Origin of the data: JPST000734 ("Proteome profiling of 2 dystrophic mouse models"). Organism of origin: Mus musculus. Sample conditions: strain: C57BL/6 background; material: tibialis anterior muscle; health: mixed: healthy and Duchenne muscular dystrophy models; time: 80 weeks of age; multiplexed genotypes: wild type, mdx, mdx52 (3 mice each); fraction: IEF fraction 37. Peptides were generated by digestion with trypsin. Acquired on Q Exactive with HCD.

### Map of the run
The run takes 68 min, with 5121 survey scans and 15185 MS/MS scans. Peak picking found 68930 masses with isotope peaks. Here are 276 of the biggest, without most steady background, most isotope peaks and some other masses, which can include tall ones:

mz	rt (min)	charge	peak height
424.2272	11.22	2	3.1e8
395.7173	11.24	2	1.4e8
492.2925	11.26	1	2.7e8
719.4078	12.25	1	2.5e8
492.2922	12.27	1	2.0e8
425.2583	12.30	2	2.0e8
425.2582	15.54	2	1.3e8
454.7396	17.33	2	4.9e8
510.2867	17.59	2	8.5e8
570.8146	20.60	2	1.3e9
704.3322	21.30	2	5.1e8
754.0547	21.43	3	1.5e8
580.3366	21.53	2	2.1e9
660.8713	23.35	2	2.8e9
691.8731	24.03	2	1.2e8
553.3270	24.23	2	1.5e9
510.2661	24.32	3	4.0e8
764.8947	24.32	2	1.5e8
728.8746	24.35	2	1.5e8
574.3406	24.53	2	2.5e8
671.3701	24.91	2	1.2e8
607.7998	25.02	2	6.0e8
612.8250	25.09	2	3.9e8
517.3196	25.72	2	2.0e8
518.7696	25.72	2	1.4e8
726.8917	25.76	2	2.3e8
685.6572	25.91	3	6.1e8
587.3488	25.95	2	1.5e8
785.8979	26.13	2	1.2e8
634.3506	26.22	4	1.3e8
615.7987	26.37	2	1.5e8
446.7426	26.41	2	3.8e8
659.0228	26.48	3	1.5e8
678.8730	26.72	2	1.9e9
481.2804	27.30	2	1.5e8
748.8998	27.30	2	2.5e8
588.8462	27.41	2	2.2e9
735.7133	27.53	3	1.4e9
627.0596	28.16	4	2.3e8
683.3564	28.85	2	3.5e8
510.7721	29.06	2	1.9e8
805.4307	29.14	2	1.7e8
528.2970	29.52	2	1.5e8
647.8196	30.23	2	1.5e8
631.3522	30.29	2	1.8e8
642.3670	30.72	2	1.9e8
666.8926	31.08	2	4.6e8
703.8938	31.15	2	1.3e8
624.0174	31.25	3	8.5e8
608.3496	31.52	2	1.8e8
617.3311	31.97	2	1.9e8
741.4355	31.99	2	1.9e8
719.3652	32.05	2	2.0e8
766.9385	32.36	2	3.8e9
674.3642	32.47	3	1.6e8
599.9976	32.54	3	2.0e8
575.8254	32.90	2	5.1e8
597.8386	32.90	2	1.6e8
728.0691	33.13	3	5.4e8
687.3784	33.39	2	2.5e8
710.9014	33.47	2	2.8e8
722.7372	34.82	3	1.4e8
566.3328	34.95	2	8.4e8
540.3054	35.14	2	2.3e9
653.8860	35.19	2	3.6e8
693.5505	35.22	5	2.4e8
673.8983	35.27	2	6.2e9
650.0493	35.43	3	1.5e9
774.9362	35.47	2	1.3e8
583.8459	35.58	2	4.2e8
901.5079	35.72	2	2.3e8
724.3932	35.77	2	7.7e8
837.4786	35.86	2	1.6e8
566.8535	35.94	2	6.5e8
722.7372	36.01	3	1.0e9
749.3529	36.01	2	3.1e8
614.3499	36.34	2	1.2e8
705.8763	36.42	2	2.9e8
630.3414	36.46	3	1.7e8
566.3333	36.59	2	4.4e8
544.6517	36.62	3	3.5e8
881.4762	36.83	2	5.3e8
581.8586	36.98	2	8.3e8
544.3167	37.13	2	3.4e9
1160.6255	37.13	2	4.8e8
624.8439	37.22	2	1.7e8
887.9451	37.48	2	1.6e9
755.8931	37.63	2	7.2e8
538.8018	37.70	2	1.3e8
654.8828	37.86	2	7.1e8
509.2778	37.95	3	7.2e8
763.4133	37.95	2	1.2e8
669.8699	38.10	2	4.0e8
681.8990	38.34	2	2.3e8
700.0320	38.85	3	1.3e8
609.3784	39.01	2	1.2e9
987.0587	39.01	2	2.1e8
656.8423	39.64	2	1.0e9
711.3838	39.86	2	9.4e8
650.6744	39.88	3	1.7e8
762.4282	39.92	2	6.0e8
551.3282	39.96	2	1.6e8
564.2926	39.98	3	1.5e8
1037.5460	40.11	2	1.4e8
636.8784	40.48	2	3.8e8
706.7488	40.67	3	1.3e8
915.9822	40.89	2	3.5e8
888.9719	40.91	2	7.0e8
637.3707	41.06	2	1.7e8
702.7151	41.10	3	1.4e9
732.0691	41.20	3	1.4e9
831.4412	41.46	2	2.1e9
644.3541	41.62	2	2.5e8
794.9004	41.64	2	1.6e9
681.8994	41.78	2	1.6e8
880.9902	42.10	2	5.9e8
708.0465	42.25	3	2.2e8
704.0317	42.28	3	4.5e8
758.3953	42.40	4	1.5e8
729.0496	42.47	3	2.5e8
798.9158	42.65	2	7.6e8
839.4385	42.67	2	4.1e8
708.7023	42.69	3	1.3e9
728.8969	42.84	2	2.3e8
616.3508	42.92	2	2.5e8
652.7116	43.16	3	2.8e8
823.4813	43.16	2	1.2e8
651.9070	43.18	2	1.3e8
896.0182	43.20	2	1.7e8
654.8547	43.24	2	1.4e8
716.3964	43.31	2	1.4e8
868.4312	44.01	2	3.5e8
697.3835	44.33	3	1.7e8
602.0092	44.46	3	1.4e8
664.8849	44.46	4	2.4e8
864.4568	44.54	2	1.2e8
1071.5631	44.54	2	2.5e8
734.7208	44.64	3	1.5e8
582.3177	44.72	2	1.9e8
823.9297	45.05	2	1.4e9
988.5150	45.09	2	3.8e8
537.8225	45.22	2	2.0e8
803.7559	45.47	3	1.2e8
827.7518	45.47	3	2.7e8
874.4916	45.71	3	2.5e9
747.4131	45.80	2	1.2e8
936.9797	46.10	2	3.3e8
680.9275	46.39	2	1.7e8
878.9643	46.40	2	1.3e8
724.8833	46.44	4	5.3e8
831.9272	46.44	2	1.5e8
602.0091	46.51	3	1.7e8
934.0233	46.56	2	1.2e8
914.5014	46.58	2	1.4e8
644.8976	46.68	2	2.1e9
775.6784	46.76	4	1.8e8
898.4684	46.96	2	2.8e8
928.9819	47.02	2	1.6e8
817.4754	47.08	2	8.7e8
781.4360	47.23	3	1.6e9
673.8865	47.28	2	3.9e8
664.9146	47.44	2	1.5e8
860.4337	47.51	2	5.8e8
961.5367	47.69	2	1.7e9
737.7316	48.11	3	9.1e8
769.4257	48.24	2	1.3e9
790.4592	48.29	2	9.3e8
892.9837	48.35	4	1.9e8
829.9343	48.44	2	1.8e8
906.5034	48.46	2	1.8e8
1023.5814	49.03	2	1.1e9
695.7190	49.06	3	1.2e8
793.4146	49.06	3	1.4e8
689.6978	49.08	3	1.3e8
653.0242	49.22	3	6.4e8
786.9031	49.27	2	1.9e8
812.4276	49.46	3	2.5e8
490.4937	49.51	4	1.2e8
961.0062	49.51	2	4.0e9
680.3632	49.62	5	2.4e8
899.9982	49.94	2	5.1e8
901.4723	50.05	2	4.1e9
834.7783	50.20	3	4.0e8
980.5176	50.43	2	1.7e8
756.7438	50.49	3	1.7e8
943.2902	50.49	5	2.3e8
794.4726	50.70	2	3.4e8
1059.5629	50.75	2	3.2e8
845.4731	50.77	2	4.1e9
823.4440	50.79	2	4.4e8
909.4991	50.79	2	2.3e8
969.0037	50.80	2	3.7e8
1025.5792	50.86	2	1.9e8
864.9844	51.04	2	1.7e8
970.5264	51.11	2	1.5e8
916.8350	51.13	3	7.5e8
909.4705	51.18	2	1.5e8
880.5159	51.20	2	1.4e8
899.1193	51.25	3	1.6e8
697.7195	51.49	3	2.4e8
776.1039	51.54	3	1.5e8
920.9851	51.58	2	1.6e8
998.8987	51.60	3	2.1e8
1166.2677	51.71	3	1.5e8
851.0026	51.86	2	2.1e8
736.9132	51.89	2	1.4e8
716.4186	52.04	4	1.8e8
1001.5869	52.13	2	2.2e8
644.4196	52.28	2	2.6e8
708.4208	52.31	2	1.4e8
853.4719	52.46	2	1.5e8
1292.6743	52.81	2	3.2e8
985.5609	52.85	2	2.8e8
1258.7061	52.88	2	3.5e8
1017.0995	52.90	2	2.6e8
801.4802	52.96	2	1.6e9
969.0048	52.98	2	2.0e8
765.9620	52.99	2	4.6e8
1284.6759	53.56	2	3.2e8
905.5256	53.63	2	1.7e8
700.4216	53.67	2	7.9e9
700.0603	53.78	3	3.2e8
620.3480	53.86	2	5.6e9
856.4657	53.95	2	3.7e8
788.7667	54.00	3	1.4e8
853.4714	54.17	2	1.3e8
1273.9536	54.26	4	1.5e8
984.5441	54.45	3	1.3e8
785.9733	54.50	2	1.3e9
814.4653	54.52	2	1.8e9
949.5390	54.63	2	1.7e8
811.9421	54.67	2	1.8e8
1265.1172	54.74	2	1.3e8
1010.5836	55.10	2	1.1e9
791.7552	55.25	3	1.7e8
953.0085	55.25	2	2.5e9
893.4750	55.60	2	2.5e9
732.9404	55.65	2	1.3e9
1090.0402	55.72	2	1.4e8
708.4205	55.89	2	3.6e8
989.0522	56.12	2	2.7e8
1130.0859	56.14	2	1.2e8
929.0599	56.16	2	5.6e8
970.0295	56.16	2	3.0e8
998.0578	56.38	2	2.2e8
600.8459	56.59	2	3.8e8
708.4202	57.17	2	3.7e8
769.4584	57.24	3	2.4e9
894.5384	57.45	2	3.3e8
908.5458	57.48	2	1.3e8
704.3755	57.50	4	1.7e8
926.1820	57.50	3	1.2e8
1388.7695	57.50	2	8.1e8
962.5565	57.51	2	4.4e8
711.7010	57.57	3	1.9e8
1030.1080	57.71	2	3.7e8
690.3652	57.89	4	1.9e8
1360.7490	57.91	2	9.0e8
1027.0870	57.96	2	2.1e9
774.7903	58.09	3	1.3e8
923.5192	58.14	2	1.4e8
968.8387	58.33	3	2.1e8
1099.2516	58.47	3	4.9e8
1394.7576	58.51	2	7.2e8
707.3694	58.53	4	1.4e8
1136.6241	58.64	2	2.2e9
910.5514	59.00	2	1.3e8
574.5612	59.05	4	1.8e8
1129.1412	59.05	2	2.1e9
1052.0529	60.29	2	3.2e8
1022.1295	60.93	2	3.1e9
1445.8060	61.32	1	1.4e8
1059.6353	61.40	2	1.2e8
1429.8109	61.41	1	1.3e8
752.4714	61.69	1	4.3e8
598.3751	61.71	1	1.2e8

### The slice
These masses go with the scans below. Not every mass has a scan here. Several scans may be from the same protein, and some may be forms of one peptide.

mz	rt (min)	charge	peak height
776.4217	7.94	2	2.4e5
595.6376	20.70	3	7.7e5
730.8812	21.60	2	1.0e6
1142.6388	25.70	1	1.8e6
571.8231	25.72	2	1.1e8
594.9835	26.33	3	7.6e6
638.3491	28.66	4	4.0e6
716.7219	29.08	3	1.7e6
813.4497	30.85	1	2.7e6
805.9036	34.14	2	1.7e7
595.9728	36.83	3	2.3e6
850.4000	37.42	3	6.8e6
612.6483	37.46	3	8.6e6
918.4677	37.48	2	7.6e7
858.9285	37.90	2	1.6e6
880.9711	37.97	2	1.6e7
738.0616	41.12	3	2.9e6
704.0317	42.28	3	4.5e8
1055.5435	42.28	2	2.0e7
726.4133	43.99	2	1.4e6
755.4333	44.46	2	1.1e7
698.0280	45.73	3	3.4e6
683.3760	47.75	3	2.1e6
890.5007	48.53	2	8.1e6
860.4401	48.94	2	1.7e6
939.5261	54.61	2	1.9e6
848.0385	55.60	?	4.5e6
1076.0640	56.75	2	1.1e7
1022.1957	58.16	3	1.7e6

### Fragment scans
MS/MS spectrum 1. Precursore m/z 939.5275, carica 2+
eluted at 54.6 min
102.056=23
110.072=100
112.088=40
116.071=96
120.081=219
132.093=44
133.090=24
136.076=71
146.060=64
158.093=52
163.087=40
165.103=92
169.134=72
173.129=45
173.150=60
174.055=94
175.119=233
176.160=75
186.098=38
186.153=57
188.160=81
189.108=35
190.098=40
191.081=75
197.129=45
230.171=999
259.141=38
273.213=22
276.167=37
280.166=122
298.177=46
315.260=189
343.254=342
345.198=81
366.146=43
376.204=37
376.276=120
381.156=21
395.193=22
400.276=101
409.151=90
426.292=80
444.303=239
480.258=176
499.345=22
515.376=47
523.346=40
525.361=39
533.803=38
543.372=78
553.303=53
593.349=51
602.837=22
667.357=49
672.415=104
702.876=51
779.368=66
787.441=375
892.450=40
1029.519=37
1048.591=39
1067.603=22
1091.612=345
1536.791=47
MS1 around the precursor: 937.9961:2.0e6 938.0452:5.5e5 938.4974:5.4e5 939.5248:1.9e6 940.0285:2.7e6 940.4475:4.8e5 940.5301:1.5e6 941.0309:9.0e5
Plausible peptides: {"[TMT6plex]-LTVEDPVTVE[Methyl]YITR": "80%"}
Protein: Proteasome subunit alpha type-7 (Psma7, Q9Z2U0) (or a close relative), if the peptide is right
Fragment assignments: 230.171 [cleaved tag] | 787.441 [b5] | 1091.612 [y9] | 343.254 [b1] | 444.303 [b2] | 175.119 [y1] | 315.260 [a1] | 280.166 [PVT-H2O internal] | 672.415 [b4] | 426.292 [b2-H2O] | 543.372 [b3] | 136.076 [immonium Y] | 158.093 [y1-NH3] | 515.376 [a3] | 298.177 [PVT internal] | 112.088 [immonium R-NH3] | 525.361 [b3-H2O] | 259.141 [y2-NH3] | 276.167 [y2] | 102.056 [immonium E]

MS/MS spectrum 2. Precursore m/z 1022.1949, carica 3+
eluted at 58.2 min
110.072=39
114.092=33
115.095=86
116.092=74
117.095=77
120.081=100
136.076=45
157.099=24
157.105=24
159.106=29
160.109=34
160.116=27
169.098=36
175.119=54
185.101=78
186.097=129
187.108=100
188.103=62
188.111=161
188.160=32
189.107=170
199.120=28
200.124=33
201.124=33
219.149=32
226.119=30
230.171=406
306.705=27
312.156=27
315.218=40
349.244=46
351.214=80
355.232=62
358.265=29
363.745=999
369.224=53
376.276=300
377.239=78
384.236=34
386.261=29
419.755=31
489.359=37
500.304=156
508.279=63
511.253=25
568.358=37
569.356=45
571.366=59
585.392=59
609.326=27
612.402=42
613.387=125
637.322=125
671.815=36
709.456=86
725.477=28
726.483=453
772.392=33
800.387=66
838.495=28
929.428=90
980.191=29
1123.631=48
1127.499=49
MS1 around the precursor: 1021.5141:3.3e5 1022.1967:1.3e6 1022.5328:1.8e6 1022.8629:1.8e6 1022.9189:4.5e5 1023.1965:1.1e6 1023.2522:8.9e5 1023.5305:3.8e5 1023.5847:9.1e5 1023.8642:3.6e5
Plausible peptides: {"[TMT6plex]-FMEYEM[Oxidation]DLTFVGVVGM[Oxidation]LDPPRK[TMT6plex]": "90%"}
Protein: Sarcoplasmic/endoplasmic reticulum calcium ATPase 1 (Atp2a1, Q8R429)
Fragment assignments: 363.745 [y4^2] | 726.483 [y4] | 230.171 [cleaved tag] | 376.276 [y1] | 637.322 [b3] | 120.081 [immonium F] | 929.428 [b5] | 709.456 [y4-NH3] | 351.214 [PPR internal] | 377.239 [b1] | 800.387 [b4] | 508.279 [b2] | 355.232 [y4-NH3^2] | 1127.499 [b7-CH4SO] | 349.244 [a1] | 136.076 [immonium Y] | 612.402 [y3-NH3] | 315.218 [y3^2] | 772.392 [a4] | 358.265 [y1-H2O] | 306.705 [y3-NH3^2] | 609.326 [a3] | 157.099 [VG internal]

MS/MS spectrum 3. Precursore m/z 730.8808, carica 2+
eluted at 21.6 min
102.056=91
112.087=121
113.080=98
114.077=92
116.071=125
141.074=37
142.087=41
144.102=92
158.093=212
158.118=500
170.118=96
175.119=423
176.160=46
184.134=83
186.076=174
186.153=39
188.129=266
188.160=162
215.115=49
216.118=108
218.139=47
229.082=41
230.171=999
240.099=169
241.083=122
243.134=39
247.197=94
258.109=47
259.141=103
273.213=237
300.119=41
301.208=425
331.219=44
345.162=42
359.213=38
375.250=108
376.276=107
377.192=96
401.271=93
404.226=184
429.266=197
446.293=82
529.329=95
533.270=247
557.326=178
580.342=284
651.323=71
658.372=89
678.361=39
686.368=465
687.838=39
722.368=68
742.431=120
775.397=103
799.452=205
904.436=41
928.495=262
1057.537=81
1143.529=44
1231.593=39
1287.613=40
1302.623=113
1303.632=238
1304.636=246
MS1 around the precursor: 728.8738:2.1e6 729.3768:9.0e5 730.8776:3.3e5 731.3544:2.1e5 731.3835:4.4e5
Plausible peptides: {"[TMT6plex]-AQQELEEQTR": "99%"}
Protein: Moesin (Msn, P26041)
Fragment assignments: 230.171 [cleaved tag] | 686.368 [b4] | 301.208 [b1] | 175.119 [y1] | 928.495 [b6] | 533.270 [y4] | 273.213 [a1] | 158.093 [y1-NH3] | 799.452 [b5] | 429.266 [b2] | 404.226 [y3] | 557.326 [b3] | 112.087 [immonium R-NH3] | 259.141 [y2-NH3] | 775.397 [y6] | 529.329 [a3] | 401.271 [a2] | 102.056 [immonium E] | 658.372 [a4] | 1057.537 [b7] | 722.368 [parent-NH3^2] | 1143.529 [y9-NH3] | 904.436 [y7]

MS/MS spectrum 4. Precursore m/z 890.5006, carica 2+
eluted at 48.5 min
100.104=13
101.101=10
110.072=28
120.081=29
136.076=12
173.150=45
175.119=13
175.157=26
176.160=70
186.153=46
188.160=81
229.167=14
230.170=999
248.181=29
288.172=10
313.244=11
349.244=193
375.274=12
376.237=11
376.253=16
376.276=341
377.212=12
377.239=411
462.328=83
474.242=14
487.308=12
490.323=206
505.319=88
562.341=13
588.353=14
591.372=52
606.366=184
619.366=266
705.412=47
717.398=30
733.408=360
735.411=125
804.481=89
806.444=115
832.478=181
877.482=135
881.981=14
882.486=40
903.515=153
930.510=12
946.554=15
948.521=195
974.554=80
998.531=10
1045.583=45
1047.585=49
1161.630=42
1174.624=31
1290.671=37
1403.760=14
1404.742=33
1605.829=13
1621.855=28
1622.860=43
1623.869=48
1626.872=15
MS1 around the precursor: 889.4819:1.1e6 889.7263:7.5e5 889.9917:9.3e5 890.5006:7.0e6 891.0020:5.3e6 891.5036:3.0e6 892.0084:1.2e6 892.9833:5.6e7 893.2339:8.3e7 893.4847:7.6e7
Plausible peptides: {"[TMT6plex]-FLENVAAAETEK[TMT6plex]": "99%"}
Protein: FH1/FH2 domain-containing protein 1 (Fhod1, Q6P9Q4)
Fragment assignments: 230.170 [cleaved tag] | 377.239 [b1] | 733.408 [b4] | 376.276 [y1] | 619.366 [b3] | 490.323 [b2] | 948.521 [y7] | 349.244 [a1] | 606.366 [y3] | 832.478 [b5] | 903.515 [b6] | 877.482 [y6] | 735.411 [y4] | 806.444 [y5] | 804.481 [a5] | 505.319 [y2] | 462.328 [a2] | 974.554 [b7] | 591.372 [a3] | 1047.585 [y8] | 705.412 [a4] | 1045.583 [b8] | 1161.630 [y9] | 1290.671 [y10] | 1174.624 [b9] | 717.398 [y4-H2O] | 120.081 [immonium F] | 946.554 [a7] | 881.981 [parent-NH3^2] | 588.353 [y3-H2O] | 1403.760 [y11] | 487.308 [y2-H2O] | 930.510 [y7-H2O]

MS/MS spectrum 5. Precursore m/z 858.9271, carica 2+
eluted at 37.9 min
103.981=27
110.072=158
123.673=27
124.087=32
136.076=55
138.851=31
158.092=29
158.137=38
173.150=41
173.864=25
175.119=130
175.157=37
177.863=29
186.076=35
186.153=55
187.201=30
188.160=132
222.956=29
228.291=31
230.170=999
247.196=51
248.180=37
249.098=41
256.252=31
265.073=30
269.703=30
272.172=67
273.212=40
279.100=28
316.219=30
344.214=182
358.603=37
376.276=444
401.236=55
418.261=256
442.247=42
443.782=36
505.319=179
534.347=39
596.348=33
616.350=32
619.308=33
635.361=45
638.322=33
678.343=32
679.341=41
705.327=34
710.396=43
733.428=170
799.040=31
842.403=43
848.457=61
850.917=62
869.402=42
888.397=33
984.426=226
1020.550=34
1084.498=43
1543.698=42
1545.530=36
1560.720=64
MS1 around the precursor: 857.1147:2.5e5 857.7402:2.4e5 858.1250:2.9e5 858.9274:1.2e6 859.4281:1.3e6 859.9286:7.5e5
Plausible peptides: {"[TMT6plex]-NGW[Dioxidation]SYDVEEK[TMT6plex]": "90%"}
Protein: NADH dehydrogenase [ubiquinone] iron-sulfur protein 4, mitochondrial (Ndufs4, Q9CXZ1)
Fragment assignments: 230.170 [cleaved tag] | 376.276 [y1] | 984.426 [b6] | 344.214 [b1] | 505.319 [y2] | 733.428 [y4] | 848.457 [y5] | 401.236 [b2] | 136.076 [immonium Y] | 869.402 [b5] | 619.308 [b3] | 616.350 [y3-H2O] | 316.219 [a1]

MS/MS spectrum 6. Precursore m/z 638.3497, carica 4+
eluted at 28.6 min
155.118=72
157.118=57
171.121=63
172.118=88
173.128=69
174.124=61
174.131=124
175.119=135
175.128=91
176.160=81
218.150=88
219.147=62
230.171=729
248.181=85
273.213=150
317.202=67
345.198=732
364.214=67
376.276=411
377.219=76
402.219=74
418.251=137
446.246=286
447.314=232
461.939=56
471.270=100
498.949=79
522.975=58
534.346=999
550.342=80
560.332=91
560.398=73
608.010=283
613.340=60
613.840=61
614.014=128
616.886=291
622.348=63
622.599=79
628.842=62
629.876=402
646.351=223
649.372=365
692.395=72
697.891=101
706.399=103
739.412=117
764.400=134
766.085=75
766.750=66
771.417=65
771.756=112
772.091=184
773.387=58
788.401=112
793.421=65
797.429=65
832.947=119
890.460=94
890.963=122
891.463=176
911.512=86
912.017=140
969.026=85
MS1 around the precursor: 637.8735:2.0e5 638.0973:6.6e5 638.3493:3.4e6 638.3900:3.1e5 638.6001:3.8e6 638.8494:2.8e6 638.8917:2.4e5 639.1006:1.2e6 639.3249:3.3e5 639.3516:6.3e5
Plausible peptides: {"[TMT6plex]-DTPPK[TMT6plex]REEM[Dioxidation]VLDDSAK[TMT6plex]": "85%"}
Protein: Sarcoplasmic/endoplasmic reticulum calcium ATPase 1 (Atp2a1, Q8R429)
Fragment assignments: 534.346 [y3] | 345.198 [b1] | 230.171 [cleaved tag] | 376.276 [y1] | 649.372 [y4] | 446.246 [b2] | 447.314 [y2] | 418.251 [a2] | 764.400 [y5] | 706.399 [b8^2] | 697.891 [b8-NH3^2] | 471.270 [b8^3] | 317.202 [a1]

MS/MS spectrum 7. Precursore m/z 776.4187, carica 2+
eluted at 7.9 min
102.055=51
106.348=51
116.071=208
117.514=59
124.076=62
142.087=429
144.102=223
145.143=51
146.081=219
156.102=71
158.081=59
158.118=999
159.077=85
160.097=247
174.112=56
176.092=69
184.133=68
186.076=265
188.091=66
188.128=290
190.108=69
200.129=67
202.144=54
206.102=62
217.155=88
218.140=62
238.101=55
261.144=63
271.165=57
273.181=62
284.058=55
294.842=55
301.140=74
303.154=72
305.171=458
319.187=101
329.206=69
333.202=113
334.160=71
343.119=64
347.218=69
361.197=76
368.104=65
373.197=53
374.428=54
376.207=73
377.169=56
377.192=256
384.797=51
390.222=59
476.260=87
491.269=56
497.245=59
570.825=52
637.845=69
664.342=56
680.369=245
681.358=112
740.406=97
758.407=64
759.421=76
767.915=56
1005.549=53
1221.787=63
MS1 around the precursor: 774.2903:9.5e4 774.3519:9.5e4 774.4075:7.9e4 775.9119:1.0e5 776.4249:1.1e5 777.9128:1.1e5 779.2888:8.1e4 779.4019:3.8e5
Plausible peptides: unidentified

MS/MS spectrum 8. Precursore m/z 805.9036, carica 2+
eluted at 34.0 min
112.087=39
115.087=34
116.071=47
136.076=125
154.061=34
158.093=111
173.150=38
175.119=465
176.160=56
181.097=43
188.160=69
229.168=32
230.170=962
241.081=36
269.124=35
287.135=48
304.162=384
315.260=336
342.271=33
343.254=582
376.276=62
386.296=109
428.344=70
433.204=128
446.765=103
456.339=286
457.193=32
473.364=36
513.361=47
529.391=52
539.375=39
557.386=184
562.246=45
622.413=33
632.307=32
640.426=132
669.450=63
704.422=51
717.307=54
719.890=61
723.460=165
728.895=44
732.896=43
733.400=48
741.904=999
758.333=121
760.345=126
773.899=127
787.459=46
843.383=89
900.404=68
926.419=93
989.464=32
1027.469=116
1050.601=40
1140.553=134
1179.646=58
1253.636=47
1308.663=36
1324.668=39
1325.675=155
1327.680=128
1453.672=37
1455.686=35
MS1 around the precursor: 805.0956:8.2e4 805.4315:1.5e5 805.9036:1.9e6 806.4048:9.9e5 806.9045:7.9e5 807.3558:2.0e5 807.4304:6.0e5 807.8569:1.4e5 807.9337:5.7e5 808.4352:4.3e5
Plausible peptides: {"[TMT6plex]-LLTM[Oxidation]M[Oxidation]PTEEER": "99%"}
Protein: FH1/FH2 domain-containing protein 1 (Fhod1, Q6P9Q4)
Fragment assignments: 230.170 [cleaved tag] | 343.254 [b1] | 175.119 [y1] | 304.162 [y2] | 315.260 [a1] | 456.339 [b2] | 557.386 [b3] | 640.426 [b4-CH4SO] | 433.204 [y3] | 773.899 [parent-CH4SO^2] | 760.345 [y6] | 158.093 [y1-NH3] | 843.383 [y7-CH4SO] | 428.344 [a2] | 529.391 [a3] | 704.422 [b4] | 287.135 [y2-NH3] | 787.459 [b5-CH4SO] | 562.246 [y4] | 539.375 [b3-H2O] | 112.087 [immonium R-NH3] | 457.193 [PTEE internal]

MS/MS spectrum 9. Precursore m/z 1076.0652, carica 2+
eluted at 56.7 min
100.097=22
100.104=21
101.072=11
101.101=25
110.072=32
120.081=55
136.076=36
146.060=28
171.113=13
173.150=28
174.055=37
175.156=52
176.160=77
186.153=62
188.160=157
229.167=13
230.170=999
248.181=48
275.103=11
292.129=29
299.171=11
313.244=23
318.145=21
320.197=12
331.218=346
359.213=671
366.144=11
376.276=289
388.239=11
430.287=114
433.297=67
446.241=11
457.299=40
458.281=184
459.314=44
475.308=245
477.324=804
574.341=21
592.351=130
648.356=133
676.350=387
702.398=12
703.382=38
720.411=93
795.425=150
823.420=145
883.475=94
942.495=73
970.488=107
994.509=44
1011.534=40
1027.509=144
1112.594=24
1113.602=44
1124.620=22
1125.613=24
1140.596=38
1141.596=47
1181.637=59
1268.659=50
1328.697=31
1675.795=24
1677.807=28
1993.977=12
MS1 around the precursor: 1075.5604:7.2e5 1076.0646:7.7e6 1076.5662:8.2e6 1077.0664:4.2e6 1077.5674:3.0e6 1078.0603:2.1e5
Plausible peptides: {"[TMT6plex]-EVW[Dioxidation]FFGLQYQDTK[TMT6plex]": "90%"}
Protein: Moesin (Msn, P26041)
Fragment assignments: 230.170 [cleaved tag] | 477.324 [y2] | 359.213 [b1] | 676.350 [b3] | 331.218 [a1] | 376.276 [y1] | 458.281 [b2] | 795.425 [a4] | 823.420 [b4] | 1027.509 [b6] | 648.356 [a3] | 592.351 [y3] | 430.287 [a2] | 970.488 [b5] | 883.475 [y5] | 720.411 [y4] | 942.495 [a5] | 1181.637 [y8] | 120.081 [immonium F] | 1268.659 [b8] | 1141.596 [b7 isotope] | 459.314 [y2-H2O] | 994.509 [y6-NH3] | 1011.534 [y6] | 703.382 [y4-NH3] | 1140.596 [b7] | 136.076 [immonium Y] | 1328.697 [y9] | 292.129 [QY internal] | 1112.594 [a7] | 1124.620 [y7] | 318.145 [VW[Dioxidation] internal] | 574.341 [y3-H2O] | 171.113 [GL internal] | 702.398 [y4-H2O] | 446.241 [FGLQ internal] | 366.144 [W[Dioxidation]F internal] | 101.072 [immonium Q] | 299.171 [GLQ internal]

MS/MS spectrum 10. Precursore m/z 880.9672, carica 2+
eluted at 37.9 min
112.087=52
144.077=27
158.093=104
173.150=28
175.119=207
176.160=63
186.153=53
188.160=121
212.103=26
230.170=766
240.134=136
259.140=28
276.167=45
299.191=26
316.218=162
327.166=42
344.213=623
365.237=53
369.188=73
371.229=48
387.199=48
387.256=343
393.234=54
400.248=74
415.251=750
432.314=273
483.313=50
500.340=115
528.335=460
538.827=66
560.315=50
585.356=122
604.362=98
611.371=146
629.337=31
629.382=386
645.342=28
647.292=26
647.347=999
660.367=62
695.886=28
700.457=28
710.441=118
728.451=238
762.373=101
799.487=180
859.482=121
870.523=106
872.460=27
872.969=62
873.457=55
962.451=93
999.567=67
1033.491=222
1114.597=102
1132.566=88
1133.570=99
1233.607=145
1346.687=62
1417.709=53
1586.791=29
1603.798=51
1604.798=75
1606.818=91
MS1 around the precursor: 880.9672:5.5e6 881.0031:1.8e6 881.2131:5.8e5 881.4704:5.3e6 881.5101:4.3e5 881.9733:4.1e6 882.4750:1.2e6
Plausible peptides: {"[TMT6plex]-NALTVAAEDSGVQTR": "90%"}
Protein: Supervillin (Svil, Q8K4L3)
Fragment assignments: 647.347 [y6] | 230.170 [cleaved tag] | 415.251 [b2] | 344.213 [b1] | 528.335 [b3] | 629.382 [b4] | 387.256 [a2] | 728.451 [b5] | 1033.491 [y10] | 175.119 [y1] | 799.487 [b6] | 316.218 [a1] | 611.371 [b4-H2O] | 1233.607 [y12] | 710.441 [b5-H2O] | 500.340 [a3] | 870.523 [b7] | 158.093 [y1-NH3] | 1114.597 [b9] | 762.373 [y7] | 1133.570 [y11 isotope] | 962.451 [y9] | 1132.566 [y11] | 999.567 [b8] | 1346.687 [y13] | 112.087 [immonium R-NH3] | 560.315 [y5] | 387.199 [y3-NH3] | 276.167 [y2] | 629.337 [y6-H2O] | 700.457 [a5] | 259.140 [y2-NH3] | 872.460 [parent-NH3^2]

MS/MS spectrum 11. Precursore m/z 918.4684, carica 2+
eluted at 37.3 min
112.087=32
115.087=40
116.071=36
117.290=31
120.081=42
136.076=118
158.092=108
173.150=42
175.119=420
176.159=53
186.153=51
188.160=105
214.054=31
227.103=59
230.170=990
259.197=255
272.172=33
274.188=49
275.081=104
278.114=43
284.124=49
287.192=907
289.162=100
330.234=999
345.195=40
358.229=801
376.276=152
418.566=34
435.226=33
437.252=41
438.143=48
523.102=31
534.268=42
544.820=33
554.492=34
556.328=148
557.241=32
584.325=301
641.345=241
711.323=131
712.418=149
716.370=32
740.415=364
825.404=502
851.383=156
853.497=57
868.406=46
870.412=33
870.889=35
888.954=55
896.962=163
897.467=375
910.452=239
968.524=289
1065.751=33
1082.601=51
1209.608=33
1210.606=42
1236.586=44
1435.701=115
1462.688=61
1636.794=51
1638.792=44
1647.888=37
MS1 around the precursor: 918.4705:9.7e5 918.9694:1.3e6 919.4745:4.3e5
Plausible peptides: {"[TMT6plex]-GAPEGVIDRC[Carbamidomethyl]N[Deamidated]YVR": "85%", "[TMT6plex]-GAPEGVIDRC[Carbamidomethyl]NYVR picked at isotope +1": "5%"}
Either deamidation, or the instrument picked a heavier isotope.
Protein: Sarcoplasmic/endoplasmic reticulum calcium ATPase 1 (Atp2a1, Q8R429)
Fragment assignments, taking the likeliest candidate: 330.234 [a2] | 230.170 [cleaved tag] | 287.192 [b1] | 358.229 [b2] | 175.119 [y1] | 740.415 [b6] | 584.325 [b4] | 968.524 [b8] | 259.197 [a1] | 641.345 [b5] | 851.383 [y6-NH3] | 712.418 [a6] | 556.328 [a4] | 136.076 [immonium Y] | 158.092 [y1-NH3] | 227.103 [PE internal] | 853.497 [b7] | 274.188 [y2] | 284.124 [PEG internal] | 868.406 [y6] | 534.268 [y4-H2O] | 437.252 [y3] | 112.087 [immonium R-NH3]

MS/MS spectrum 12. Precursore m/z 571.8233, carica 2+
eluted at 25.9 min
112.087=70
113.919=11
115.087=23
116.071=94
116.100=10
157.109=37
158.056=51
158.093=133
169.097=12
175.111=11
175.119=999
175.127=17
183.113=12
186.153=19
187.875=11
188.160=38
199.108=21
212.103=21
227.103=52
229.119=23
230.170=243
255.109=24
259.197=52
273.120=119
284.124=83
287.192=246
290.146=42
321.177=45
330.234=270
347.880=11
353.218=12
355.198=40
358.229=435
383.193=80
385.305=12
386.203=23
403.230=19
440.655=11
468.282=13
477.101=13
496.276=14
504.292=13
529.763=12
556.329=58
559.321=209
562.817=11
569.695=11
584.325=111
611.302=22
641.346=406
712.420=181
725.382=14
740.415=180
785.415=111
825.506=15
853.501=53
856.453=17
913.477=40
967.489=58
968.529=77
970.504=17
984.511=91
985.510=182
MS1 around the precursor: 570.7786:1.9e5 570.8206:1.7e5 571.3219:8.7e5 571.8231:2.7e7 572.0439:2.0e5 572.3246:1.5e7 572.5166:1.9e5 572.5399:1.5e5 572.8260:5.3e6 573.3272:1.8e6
Relative to scan 11, this peptide measures about 693.29 Da lighter. Shared peaks include that scan's b1, b2, b4, b5, b6, b7, b8 and y1.
Plausible peptides: {"[TMT6plex]-GAPEGVIDR": "99%"}
Protein: Sarcoplasmic/endoplasmic reticulum calcium ATPase 1 (Atp2a1, Q8R429) (or a close relative)
Fragment assignments: 175.119 [y1] | 358.229 [b2] | 641.346 [b5] | 330.234 [a2] | 287.192 [b1] | 230.170 [cleaved tag] | 559.321 [y5] | 712.420 [a6] | 740.415 [b6] | 158.093 [y1-NH3] | 273.120 [y2-NH3] | 584.325 [b4] | 785.415 [y7] | 284.124 [PEG internal] | 383.193 [PEGV internal] | 968.529 [b8] | 112.087 [immonium R-NH3] | 556.329 [a4] | 853.501 [b7] | 227.103 [PE internal] | 259.197 [a1] | 290.146 [y2] | 157.109 [y1-H2O] | 386.203 [y3-NH3] | 229.119 [ID internal] | 611.302 [PEGVID internal] | 199.108 [PE-CO internal] | 403.230 [y3] | 856.453 [y8] | 825.506 [a7] | 496.276 [PEGVI internal] | 169.097 [AP internal] | 562.817 [parent-H2O^2]

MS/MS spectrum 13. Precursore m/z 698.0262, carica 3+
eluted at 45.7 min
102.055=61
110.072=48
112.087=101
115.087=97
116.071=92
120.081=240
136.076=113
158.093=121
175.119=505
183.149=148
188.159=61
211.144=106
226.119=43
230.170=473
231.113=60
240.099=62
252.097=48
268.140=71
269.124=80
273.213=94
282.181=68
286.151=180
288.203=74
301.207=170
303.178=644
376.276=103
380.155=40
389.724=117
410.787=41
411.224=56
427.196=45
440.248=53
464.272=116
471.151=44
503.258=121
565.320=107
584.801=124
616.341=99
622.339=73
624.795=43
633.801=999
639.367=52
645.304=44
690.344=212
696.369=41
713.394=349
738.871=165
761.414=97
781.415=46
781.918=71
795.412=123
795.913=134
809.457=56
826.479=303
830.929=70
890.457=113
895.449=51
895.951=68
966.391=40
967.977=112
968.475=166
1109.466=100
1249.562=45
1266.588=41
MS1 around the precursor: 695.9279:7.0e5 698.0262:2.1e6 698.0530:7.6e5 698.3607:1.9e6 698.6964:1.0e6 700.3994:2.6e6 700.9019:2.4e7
Plausible peptides: {"[TMT6plex]-AYTGREFD[Dehydrated]DLPLAEQR": "45%", "[TMT6plex]-AYTGREFDD[Dehydrated]LPLAEQR": "45%"}
Too few site-determining ions to place the modification firmly.
Protein: Sarcoplasmic/endoplasmic reticulum calcium ATPase 1 (Atp2a1, Q8R429)
Fragment assignments, taking the likeliest candidate: 633.801 [b9^2] | 303.178 [y2] | 175.119 [y1] | 230.170 [cleaved tag] | 713.394 [y6] | 826.479 [y7] | 120.081 [immonium F] | 690.344 [b10^2] | 286.151 [y2-NH3] | 301.207 [b1] | 738.871 [b11^2] | 183.149 [LP-CO internal] | 795.913 [b12^2 isotope] | 795.412 [b12^2] | 158.093 [y1-NH3] | 503.258 [y4] | 389.724 [b5^2] | 464.272 [b2] | 136.076 [immonium Y] | 890.457 [b6-NH3] | 565.320 [b3] | 211.144 [LP internal] | 112.087 [immonium R-NH3] | 616.341 [y5] | 761.414 [b5-NH3] | 273.213 [a1] | 622.339 [b4] | 830.929 [b13^2] | 282.181 [PLA internal] | 895.951 [b14^2 isotope] | 102.055 [immonium E] | 411.224 [PLAE internal] | 809.457 [y7-NH3] | 895.449 [b14^2] | 1249.562 [b9-NH3] | 624.795 [b9-H2O^2] | 696.369 [y6-NH3] | 1266.588 [b9]

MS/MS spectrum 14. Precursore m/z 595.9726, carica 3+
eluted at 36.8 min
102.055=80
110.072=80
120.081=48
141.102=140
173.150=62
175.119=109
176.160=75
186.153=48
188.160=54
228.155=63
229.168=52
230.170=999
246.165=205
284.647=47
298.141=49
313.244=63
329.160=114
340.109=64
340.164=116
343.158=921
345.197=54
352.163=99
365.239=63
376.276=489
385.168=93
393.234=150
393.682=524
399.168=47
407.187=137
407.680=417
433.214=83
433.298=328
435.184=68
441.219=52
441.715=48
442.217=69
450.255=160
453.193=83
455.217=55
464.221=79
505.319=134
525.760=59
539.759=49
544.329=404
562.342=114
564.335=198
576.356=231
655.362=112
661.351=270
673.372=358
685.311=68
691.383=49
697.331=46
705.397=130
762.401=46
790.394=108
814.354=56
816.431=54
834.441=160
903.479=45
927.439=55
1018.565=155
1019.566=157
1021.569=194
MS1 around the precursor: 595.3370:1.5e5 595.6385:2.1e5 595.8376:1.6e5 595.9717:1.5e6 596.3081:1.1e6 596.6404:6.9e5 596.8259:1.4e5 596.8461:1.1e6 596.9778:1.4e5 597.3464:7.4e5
Plausible peptides: {"[TMT6plex]-YGPNELPAEEGK[TMT6plex] and an aluminium ion in place of three protons (+23.958 Da), position not fixed by the fragments": "90%"}
Protein: Sarcoplasmic/endoplasmic reticulum calcium ATPase 1 (Atp2a1, Q8R429)
Fragment assignments: 230.170 [cleaved tag] | 376.276 [y1] | 544.329 [y3-H2O] | 673.372 [y4-H2O] | 433.298 [y2] | 661.351 [b4] | 450.255 [b2] | 393.234 [b1] | 562.342 [y3] | 102.055 [immonium E] | 435.184 [E[Cation:Al]LPA internal] | 365.239 [a1] | 814.354 [b5] | 927.439 [b6] | 298.141 [PAE internal] | 691.383 [y4]

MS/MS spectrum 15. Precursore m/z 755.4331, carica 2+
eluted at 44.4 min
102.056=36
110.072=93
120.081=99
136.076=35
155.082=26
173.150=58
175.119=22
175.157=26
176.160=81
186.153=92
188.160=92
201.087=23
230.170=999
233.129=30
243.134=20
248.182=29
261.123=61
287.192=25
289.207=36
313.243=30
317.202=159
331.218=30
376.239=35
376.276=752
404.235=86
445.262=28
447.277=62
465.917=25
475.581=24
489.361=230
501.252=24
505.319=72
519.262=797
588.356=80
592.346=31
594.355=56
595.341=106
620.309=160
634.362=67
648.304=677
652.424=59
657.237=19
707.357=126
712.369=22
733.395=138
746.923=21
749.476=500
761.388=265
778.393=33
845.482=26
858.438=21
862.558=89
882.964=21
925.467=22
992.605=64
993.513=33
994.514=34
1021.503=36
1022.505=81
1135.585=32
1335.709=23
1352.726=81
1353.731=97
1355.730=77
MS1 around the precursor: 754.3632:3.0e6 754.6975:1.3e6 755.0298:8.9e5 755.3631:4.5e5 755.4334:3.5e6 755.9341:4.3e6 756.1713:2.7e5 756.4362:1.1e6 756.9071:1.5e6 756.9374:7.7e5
Plausible peptides: {"[TMT6plex]-SSDELPYLK[TMT6plex]": "99%"}
Protein: 6-phosphofructo-2-kinase/fructose-2,6-bisphosphatase 1 (Pfkfb1, P70266)
Fragment assignments: 230.170 [cleaved tag] | 519.262 [b3] | 376.276 [y1] | 648.304 [b4] | 749.476 [y4] | 761.388 [b5] | 489.361 [y2] | 620.309 [a4] | 317.202 [b1] | 733.395 [a5] | 862.558 [y5] | 404.235 [b2] | 261.123 [PY internal] | 652.424 [y3] | 102.056 [immonium E] | 289.207 [a1] | 1021.503 [b7] | 376.239 [a2] | 136.076 [immonium Y] | 994.514 [a7 isotope] | 993.513 [a7] | 233.129 [PY-CO internal] | 501.252 [b3-H2O] | 858.438 [b6] | 746.923 [parent-NH3^2] | 243.134 [EL internal]

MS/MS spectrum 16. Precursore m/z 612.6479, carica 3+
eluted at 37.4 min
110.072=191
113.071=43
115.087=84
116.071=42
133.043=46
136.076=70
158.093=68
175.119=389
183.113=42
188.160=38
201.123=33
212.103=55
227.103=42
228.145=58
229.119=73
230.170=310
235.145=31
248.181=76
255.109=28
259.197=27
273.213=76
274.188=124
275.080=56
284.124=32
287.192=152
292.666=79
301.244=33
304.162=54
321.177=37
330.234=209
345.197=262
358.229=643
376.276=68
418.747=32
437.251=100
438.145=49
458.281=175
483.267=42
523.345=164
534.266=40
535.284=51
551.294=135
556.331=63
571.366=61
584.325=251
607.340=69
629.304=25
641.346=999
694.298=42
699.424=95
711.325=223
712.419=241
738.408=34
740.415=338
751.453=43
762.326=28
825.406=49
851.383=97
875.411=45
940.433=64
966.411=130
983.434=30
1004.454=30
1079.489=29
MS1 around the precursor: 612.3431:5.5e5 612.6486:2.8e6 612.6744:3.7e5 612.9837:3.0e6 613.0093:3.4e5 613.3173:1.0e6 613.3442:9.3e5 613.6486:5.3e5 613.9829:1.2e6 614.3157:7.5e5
The same neutral mass as scan 11, at another charge and at about the same time. Shared peaks include scan 11's b1, b2, b4, b5, b6, y1, y2 and y3.
Plausible peptides: {"[TMT6plex]-GAPEGVIDRC[Carbamidomethyl]N[Deamidated]YVR": "90%"}
Protein: Sarcoplasmic/endoplasmic reticulum calcium ATPase 1 (Atp2a1, Q8R429)
Fragment assignments: 641.346 [b5] | 358.229 [b2] | 175.119 [y1] | 740.415 [b6] | 230.170 [cleaved tag] | 584.325 [b4] | 712.419 [a6] | 330.234 [a2] | 287.192 [b1] | 966.411 [y7-NH3] | 274.188 [y2] | 437.251 [y3] | 851.383 [y6-NH3] | 229.119 [ID internal] | 136.076 [immonium Y] | 158.093 [y1-NH3] | 556.331 [a4] | 133.043 [immonium C(cam)] | 227.103 [PE internal] | 534.266 [y4-H2O] | 201.123 [ID-CO internal] | 284.124 [PEG internal] | 983.434 [y7] | 1079.489 [y8-NH3] | 259.197 [a1]

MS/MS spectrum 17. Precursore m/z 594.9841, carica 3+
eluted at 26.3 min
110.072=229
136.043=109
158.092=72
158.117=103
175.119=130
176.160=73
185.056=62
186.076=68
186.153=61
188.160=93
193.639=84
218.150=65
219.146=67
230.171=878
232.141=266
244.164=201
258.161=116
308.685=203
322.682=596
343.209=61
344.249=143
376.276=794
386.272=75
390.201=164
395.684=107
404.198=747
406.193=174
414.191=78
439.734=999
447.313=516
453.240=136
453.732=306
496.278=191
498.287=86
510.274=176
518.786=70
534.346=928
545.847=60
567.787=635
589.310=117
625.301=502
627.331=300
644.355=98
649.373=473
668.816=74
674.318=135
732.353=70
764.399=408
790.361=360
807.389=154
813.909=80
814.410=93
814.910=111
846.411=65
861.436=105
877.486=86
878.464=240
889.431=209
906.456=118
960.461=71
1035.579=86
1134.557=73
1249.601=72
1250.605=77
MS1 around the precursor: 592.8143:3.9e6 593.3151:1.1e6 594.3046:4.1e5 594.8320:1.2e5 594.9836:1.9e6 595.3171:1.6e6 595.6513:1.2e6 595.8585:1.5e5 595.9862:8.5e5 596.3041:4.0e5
Against scan 6, this peptide measures about 767.44 Da lighter. The peaks in common include that scan's y1, y2, y3, y4 and y5. Shifted by that mass, divided by the ion's charge: scan 6's b8^2 to 322.682 (b3^2 here).
Plausible peptides: {"[TMT6plex]-REEM[Dioxidation]VLDDSAK[TMT6plex]": "90%"}
Protein: Sarcoplasmic/endoplasmic reticulum calcium ATPase 1 (Atp2a1, Q8R429)
Fragment assignments: 534.346 [y3] | 230.171 [cleaved tag] | 376.276 [y1] | 404.198 [b4^2] | 567.787 [b7^2] | 322.682 [b3^2] | 447.313 [y2] | 625.301 [b8^2] | 649.373 [y4] | 764.399 [y5] | 790.361 [b4-NH3] | 453.732 [b5^2] | 627.331 [b3-NH3] | 878.464 [a5] | 889.431 [b5-NH3] | 510.274 [b6^2] | 807.389 [b4] | 906.456 [b5] | 589.310 [parent-NH3^3] | 258.161 [b2^2] | 395.684 [b4-NH3^2] | 644.355 [b3] | 498.287 [b2-NH3] | 877.486 [y6] | 193.639 [b1^2] | 1250.605 [y9-H2O] | 386.272 [b1] | 668.816 [b9^2] | 1249.601 [b8]

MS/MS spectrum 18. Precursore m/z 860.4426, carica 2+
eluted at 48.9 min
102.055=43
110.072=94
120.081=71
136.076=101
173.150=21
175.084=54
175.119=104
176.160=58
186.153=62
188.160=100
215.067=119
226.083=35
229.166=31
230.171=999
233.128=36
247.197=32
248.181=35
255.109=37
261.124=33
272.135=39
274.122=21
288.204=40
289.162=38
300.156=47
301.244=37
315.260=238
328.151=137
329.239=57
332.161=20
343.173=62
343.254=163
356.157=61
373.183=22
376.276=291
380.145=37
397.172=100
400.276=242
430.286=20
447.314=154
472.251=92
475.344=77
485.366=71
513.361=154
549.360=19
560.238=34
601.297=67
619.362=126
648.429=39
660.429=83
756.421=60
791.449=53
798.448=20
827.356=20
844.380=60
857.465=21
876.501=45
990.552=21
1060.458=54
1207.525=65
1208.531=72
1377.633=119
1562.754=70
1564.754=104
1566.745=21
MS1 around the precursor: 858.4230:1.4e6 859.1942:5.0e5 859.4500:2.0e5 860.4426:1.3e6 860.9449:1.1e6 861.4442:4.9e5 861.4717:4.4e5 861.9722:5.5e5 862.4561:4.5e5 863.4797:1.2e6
Plausible peptides: {"[TMT6plex]-IGIFSENEEVTD[Dehydrated]R": "90%"}
Protein: Sarcoplasmic/endoplasmic reticulum calcium ATPase 1 (Atp2a1, Q8R429)
Fragment assignments: 230.171 [cleaved tag] | 400.276 [b2] | 315.260 [a1] | 343.254 [b1] | 513.361 [b3] | 1377.633 [y12] | 175.119 [y1] | 472.251 [y4] | 660.429 [b4] | 1208.531 [y10 isotope] | 485.366 [a3] | 120.081 [immonium F] | 601.297 [y5] | 1207.525 [y10] | 356.157 [y3-NH3] | 844.380 [y7] | 1060.458 [y9] | 876.501 [b6] | 102.055 [immonium E] | 272.135 [y2] | 255.109 [y2-NH3] | 373.183 [y3] | 990.552 [b7] | 827.356 [y7-NH3]

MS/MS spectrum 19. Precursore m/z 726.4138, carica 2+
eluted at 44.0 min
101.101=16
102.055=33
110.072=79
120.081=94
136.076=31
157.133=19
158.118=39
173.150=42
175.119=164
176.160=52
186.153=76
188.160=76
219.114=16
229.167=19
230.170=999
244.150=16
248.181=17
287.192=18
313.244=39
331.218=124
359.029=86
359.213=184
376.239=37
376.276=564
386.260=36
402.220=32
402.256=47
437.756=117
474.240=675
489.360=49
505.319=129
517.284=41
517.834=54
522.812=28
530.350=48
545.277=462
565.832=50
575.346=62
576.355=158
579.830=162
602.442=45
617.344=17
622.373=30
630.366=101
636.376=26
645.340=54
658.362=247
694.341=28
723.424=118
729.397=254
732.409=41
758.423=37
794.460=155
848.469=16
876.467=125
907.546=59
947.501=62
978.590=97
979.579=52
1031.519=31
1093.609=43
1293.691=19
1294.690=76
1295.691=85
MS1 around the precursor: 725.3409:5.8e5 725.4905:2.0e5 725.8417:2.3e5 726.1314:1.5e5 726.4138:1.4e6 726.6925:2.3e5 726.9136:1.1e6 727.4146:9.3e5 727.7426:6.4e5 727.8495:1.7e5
Plausible peptides: {"[TMT6plex]-EDAIAFAEK[TMT6plex]": "99%"}
Protein: NADH dehydrogenase [ubiquinone] iron-sulfur protein 4, mitochondrial (Ndufs4, Q9CXZ1)
Fragment assignments: 230.170 [cleaved tag] | 474.240 [b2] | 376.276 [y1] | 545.277 [b3] | 729.397 [b5] | 658.362 [b4] | 359.213 [b1] | 576.355 [y3] | 794.460 [y5] | 505.319 [y2] | 876.467 [b6] | 331.218 [a1] | 723.424 [y4] | 630.366 [a4] | 978.590 [y7] | 120.081 [immonium F] | 947.501 [b7] | 907.546 [y6] | 1093.609 [y8] | 517.284 [a3] | 102.055 [immonium E] | 848.469 [a6] | 219.114 [AF internal]

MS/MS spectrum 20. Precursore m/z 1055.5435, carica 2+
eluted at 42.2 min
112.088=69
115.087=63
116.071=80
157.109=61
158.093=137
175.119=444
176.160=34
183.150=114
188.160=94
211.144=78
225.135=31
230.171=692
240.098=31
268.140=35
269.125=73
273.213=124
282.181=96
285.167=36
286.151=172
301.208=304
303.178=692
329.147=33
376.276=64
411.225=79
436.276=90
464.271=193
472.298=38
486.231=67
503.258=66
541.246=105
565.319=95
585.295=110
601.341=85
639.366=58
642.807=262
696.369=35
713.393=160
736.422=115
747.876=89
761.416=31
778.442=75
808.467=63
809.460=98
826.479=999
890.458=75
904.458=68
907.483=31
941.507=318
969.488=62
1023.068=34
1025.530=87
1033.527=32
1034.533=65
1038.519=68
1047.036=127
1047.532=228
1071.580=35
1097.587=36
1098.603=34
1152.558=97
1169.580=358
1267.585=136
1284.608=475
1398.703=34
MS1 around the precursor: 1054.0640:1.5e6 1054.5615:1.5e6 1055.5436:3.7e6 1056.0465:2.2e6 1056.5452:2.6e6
Plausible peptides: {"[TMT6plex]-AYTGREFDDLPLAEQR": "99%"}
Protein: Sarcoplasmic/endoplasmic reticulum calcium ATPase 1 (Atp2a1, Q8R429)
Fragment assignments: 826.479 [y7] | 230.171 [cleaved tag] | 303.178 [y2] | 1284.608 [b9] | 175.119 [y1] | 1169.580 [b8] | 941.507 [y8] | 301.208 [b1] | 642.807 [b9^2] | 1047.532 [parent-NH3^2 isotope] | 464.271 [b2] | 286.151 [y2-NH3] | 713.393 [y6] | 158.093 [y1-NH3] | 1267.585 [b9-NH3] | 1047.036 [parent-NH3^2] | 273.213 [a1] | 183.150 [LP-CO internal] | 585.295 [b8^2] | 809.460 [y7-NH3] | 1152.558 [b8-NH3] | 282.181 [PLA internal] | 565.319 [b3] | 436.276 [a2] | 747.876 [b11^2] | 411.225 [PLAE internal] | 211.144 [LP internal] | 778.442 [b5] | 890.458 [b6-NH3] | 112.088 [immonium R-NH3] | 1038.519 [y9-H2O] | 904.458 [b14^2] | 486.231 [y4-NH3] | 503.258 [y4] | 808.467 [y7-H2O] | 157.109 [y1-H2O] | 285.167 [y2-H2O] | 696.369 [y6-NH3] | 329.147 [AEQ internal] | 761.416 [b5-NH3] | 907.483 [b6]

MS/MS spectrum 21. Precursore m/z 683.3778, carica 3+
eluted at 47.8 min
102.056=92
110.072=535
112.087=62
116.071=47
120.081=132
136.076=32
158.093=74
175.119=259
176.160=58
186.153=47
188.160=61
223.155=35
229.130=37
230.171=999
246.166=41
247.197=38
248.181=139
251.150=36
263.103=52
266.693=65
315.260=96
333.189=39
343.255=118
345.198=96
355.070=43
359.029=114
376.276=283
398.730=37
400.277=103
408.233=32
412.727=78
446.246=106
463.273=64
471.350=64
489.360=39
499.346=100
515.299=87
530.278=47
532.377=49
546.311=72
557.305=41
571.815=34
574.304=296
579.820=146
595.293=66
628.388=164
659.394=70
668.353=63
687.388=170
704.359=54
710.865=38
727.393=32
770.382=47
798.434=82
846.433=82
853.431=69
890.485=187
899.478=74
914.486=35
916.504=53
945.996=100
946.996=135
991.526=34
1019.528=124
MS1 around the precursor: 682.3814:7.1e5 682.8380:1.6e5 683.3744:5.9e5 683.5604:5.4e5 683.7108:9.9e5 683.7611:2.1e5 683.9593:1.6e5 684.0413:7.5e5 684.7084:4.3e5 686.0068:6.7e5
Plausible peptides: {"[TMT6plex]-LGVEFDEITAD[Dehydrated]DRK[TMT6plex]": "45%", "[TMT6plex]-LGVEFDEITADD[Dehydrated]RK[TMT6plex]": "45%"}
Too few site-determining ions to place the modification firmly.
Protein: Fatty acid-binding protein, adipocyte (Fabp4, P04117)
Fragment assignments, taking the likeliest candidate: 230.171 [cleaved tag] | 376.276 [y1] | 890.485 [b6] | 628.388 [b4] | 579.820 [y8^2] | 120.081 [immonium F] | 1019.528 [b7] | 343.255 [b1] | 400.277 [b2] | 499.346 [b3] | 315.260 [a1] | 102.056 [immonium E] | 515.299 [y7^2] | 798.434 [y5-NH3] | 899.478 [y6-NH3] | 853.431 [y13^2] | 266.693 [y2^2] | 471.350 [a3] | 112.087 [immonium R-NH3] | 916.504 [y6] | 532.377 [y2] | 710.865 [y10^2] | 991.526 [a7] | 408.233 [y5^2] | 727.393 [y4-NH3]

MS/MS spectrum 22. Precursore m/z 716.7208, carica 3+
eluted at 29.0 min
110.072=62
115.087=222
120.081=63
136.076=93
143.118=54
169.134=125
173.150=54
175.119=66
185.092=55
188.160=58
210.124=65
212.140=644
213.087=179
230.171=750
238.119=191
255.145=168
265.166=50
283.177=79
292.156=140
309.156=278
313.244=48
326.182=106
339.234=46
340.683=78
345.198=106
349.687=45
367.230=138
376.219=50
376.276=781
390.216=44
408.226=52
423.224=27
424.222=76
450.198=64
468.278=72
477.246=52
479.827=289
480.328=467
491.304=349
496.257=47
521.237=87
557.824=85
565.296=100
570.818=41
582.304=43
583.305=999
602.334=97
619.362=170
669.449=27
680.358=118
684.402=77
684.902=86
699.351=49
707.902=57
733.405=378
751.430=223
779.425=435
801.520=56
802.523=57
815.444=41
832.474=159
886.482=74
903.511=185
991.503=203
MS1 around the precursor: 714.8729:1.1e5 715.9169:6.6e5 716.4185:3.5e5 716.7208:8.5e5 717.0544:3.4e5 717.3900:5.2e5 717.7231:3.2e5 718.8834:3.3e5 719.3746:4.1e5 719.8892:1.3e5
Plausible peptides: {"[TMT6plex]-HTDPVPDPRAVNQDK[TMT6plex] picked at isotope +1": "85%"}
Protein: Sarcoplasmic/endoplasmic reticulum calcium ATPase 1 (Atp2a1, Q8R429) (or a close relative)
Fragment assignments: 583.305 [b3] | 376.276 [y1] | 230.171 [cleaved tag] | 779.425 [b5] | 733.405 [y4] | 491.304 [y2] | 751.430 [a5] | 991.503 [b7] | 903.511 [y6] | 213.087 [DP internal] | 619.362 [y3] | 832.474 [y5] | 292.156 [b3^2] | 367.230 [b1] | 680.358 [b4] | 565.296 [b3-H2O] | 602.334 [y3-NH3] | 340.683 [b4^2] | 886.482 [y6-NH3] | 468.278 [b2] | 110.072 [immonium H] | 185.092 [DP-CO internal] | 408.226 [y5-NH3^2] | 496.257 [b7^2] | 339.234 [a1] | 390.216 [b5^2] | 815.444 [y5-NH3]

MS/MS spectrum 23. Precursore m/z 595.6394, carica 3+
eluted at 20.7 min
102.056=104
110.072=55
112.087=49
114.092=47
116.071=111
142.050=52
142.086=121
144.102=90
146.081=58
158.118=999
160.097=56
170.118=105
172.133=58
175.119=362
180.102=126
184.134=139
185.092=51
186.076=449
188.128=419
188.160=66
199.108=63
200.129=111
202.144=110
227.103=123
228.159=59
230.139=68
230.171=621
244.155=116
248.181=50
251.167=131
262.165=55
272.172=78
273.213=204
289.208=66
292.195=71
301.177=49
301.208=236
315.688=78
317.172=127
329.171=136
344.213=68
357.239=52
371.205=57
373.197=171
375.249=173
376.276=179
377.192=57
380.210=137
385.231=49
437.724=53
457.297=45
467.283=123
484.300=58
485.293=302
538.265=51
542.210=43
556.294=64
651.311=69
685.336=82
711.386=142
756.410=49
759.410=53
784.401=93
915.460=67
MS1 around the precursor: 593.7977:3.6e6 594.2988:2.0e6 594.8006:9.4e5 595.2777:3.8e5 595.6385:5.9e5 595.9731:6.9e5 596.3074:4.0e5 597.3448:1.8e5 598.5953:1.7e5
Plausible peptides: {"[TMT6plex]-APSPEAEDEEVARR": "99%"}
Protein: Retinol dehydrogenase 13 (Rdh13, Q8CEE7)
Fragment assignments: 230.171 [cleaved tag] | 175.119 [y1] | 485.293 [b3] | 301.208 [b1] | 273.213 [a1] | 711.386 [b5] | 380.210 [y6^2] | 251.167 [y4^2] | 467.283 [b3-H2O] | 102.056 [immonium E] | 315.688 [y5^2] | 484.300 [y4-NH3] | 371.205 [y6-H2O^2] | 437.724 [y7^2] | 759.410 [y6] | 112.087 [immonium R-NH3] | 385.231 [y3-NH3] | 457.297 [a3] | 542.210 [PEAED internal]

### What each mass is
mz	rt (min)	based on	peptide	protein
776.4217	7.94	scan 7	unlabelled	-
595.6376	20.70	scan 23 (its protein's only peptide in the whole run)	[TMT6plex]-APSPEAEDEEVARR	Rdh13 (rests on one peptide)
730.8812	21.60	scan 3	[TMT6plex]-AQQELEEQTR	Msn
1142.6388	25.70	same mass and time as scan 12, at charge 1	[TMT6plex]-GAPEGVIDR	Atp2a1 (or a close relative)
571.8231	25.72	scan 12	[TMT6plex]-GAPEGVIDR	Atp2a1 (or a close relative)
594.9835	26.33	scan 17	[TMT6plex]-REEM[Dioxidation]VLDDSAK[TMT6plex]	Atp2a1
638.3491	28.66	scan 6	[TMT6plex]-DTPPK[TMT6plex]REEM[Dioxidation]VLDDSAK[TMT6plex]	Atp2a1
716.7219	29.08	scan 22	[TMT6plex]-HTDPVPDPRAVNQDK[TMT6plex] picked at isotope +1	Atp2a1 (or a close relative)
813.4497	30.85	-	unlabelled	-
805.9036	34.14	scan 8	[TMT6plex]-LLTM[Oxidation]M[Oxidation]PTEEER	Fhod1
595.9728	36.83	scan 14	[TMT6plex]-YGPNELPAEEGK[TMT6plex] with an aluminium ion in place of three protons (+23.958 Da) (unlocalised)	Atp2a1
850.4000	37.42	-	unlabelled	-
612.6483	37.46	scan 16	[TMT6plex]-GAPEGVIDRC[Carbamidomethyl]N[Deamidated]YVR	Atp2a1
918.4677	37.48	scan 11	[TMT6plex]-GAPEGVIDRC[Carbamidomethyl]N[Deamidated]YVR	Atp2a1
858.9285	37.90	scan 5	[TMT6plex]-NGW[Dioxidation]SYDVEEK[TMT6plex]	Ndufs4
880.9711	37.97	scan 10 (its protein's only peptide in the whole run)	[TMT6plex]-NALTVAAEDSGVQTR	Svil (rests on one peptide)
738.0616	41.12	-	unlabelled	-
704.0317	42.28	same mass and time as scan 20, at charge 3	[TMT6plex]-AYTGREFDDLPLAEQR	Atp2a1
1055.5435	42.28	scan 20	[TMT6plex]-AYTGREFDDLPLAEQR	Atp2a1
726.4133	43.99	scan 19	[TMT6plex]-EDAIAFAEK[TMT6plex]	Ndufs4
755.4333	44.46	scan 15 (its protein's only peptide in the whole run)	[TMT6plex]-SSDELPYLK[TMT6plex]	Pfkfb1 (rests on one peptide)
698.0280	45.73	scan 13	[TMT6plex]-AYTGREFD[Dehydrated]DLPLAEQR (site uncertain)	Atp2a1
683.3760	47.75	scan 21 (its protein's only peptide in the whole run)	[TMT6plex]-LGVEFDEITAD[Dehydrated]DRK[TMT6plex] (site uncertain)	Fabp4 (rests on one peptide)
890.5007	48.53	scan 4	[TMT6plex]-FLENVAAAETEK[TMT6plex]	Fhod1
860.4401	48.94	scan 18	[TMT6plex]-IGIFSENEEVTD[Dehydrated]R	Atp2a1
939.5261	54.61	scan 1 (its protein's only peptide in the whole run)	[TMT6plex]-LTVEDPVTVE[Methyl]YITR (uncertain)	Psma7 (or a close relative), if the peptide is right (rests on one peptide)
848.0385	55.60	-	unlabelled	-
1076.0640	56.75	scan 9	[TMT6plex]-EVW[Dioxidation]FFGLQYQDTK[TMT6plex]	Msn
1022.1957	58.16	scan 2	[TMT6plex]-FMEYEM[Oxidation]DLTFVGVVGM[Oxidation]LDPPRK[TMT6plex]	Atp2a1

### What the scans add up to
- Scans 2, 6, 11, 12, 13, 14, 16, 17, 18, 20 and 22: 9 peptides of Sarcoplasmic/endoplasmic reticulum calcium ATPase 1 (Atp2a1, Q8R429). These scans cover residues 36-47, 190-204, 516-529, 568-605 and 639-667 of its 994 residues. 2 of the peptides could also come from a close relative.
- Scans 3 and 9: 2 peptides of Moesin (Msn, P26041). These scans cover residues 41-53 and 361-370 of its 577 residues.
- Scans 4 and 8: 2 peptides of FH1/FH2 domain-containing protein 1 (Fhod1, Q6P9Q4). These scans cover residues 447-458 and 768-778 of its 1197 residues.
- Scans 5 and 19: 2 peptides of NADH dehydrogenase [ubiquinone] iron-sulfur protein 4, mitochondrial (Ndufs4, Q9CXZ1). These scans cover residues 132-150 of its 175 residues.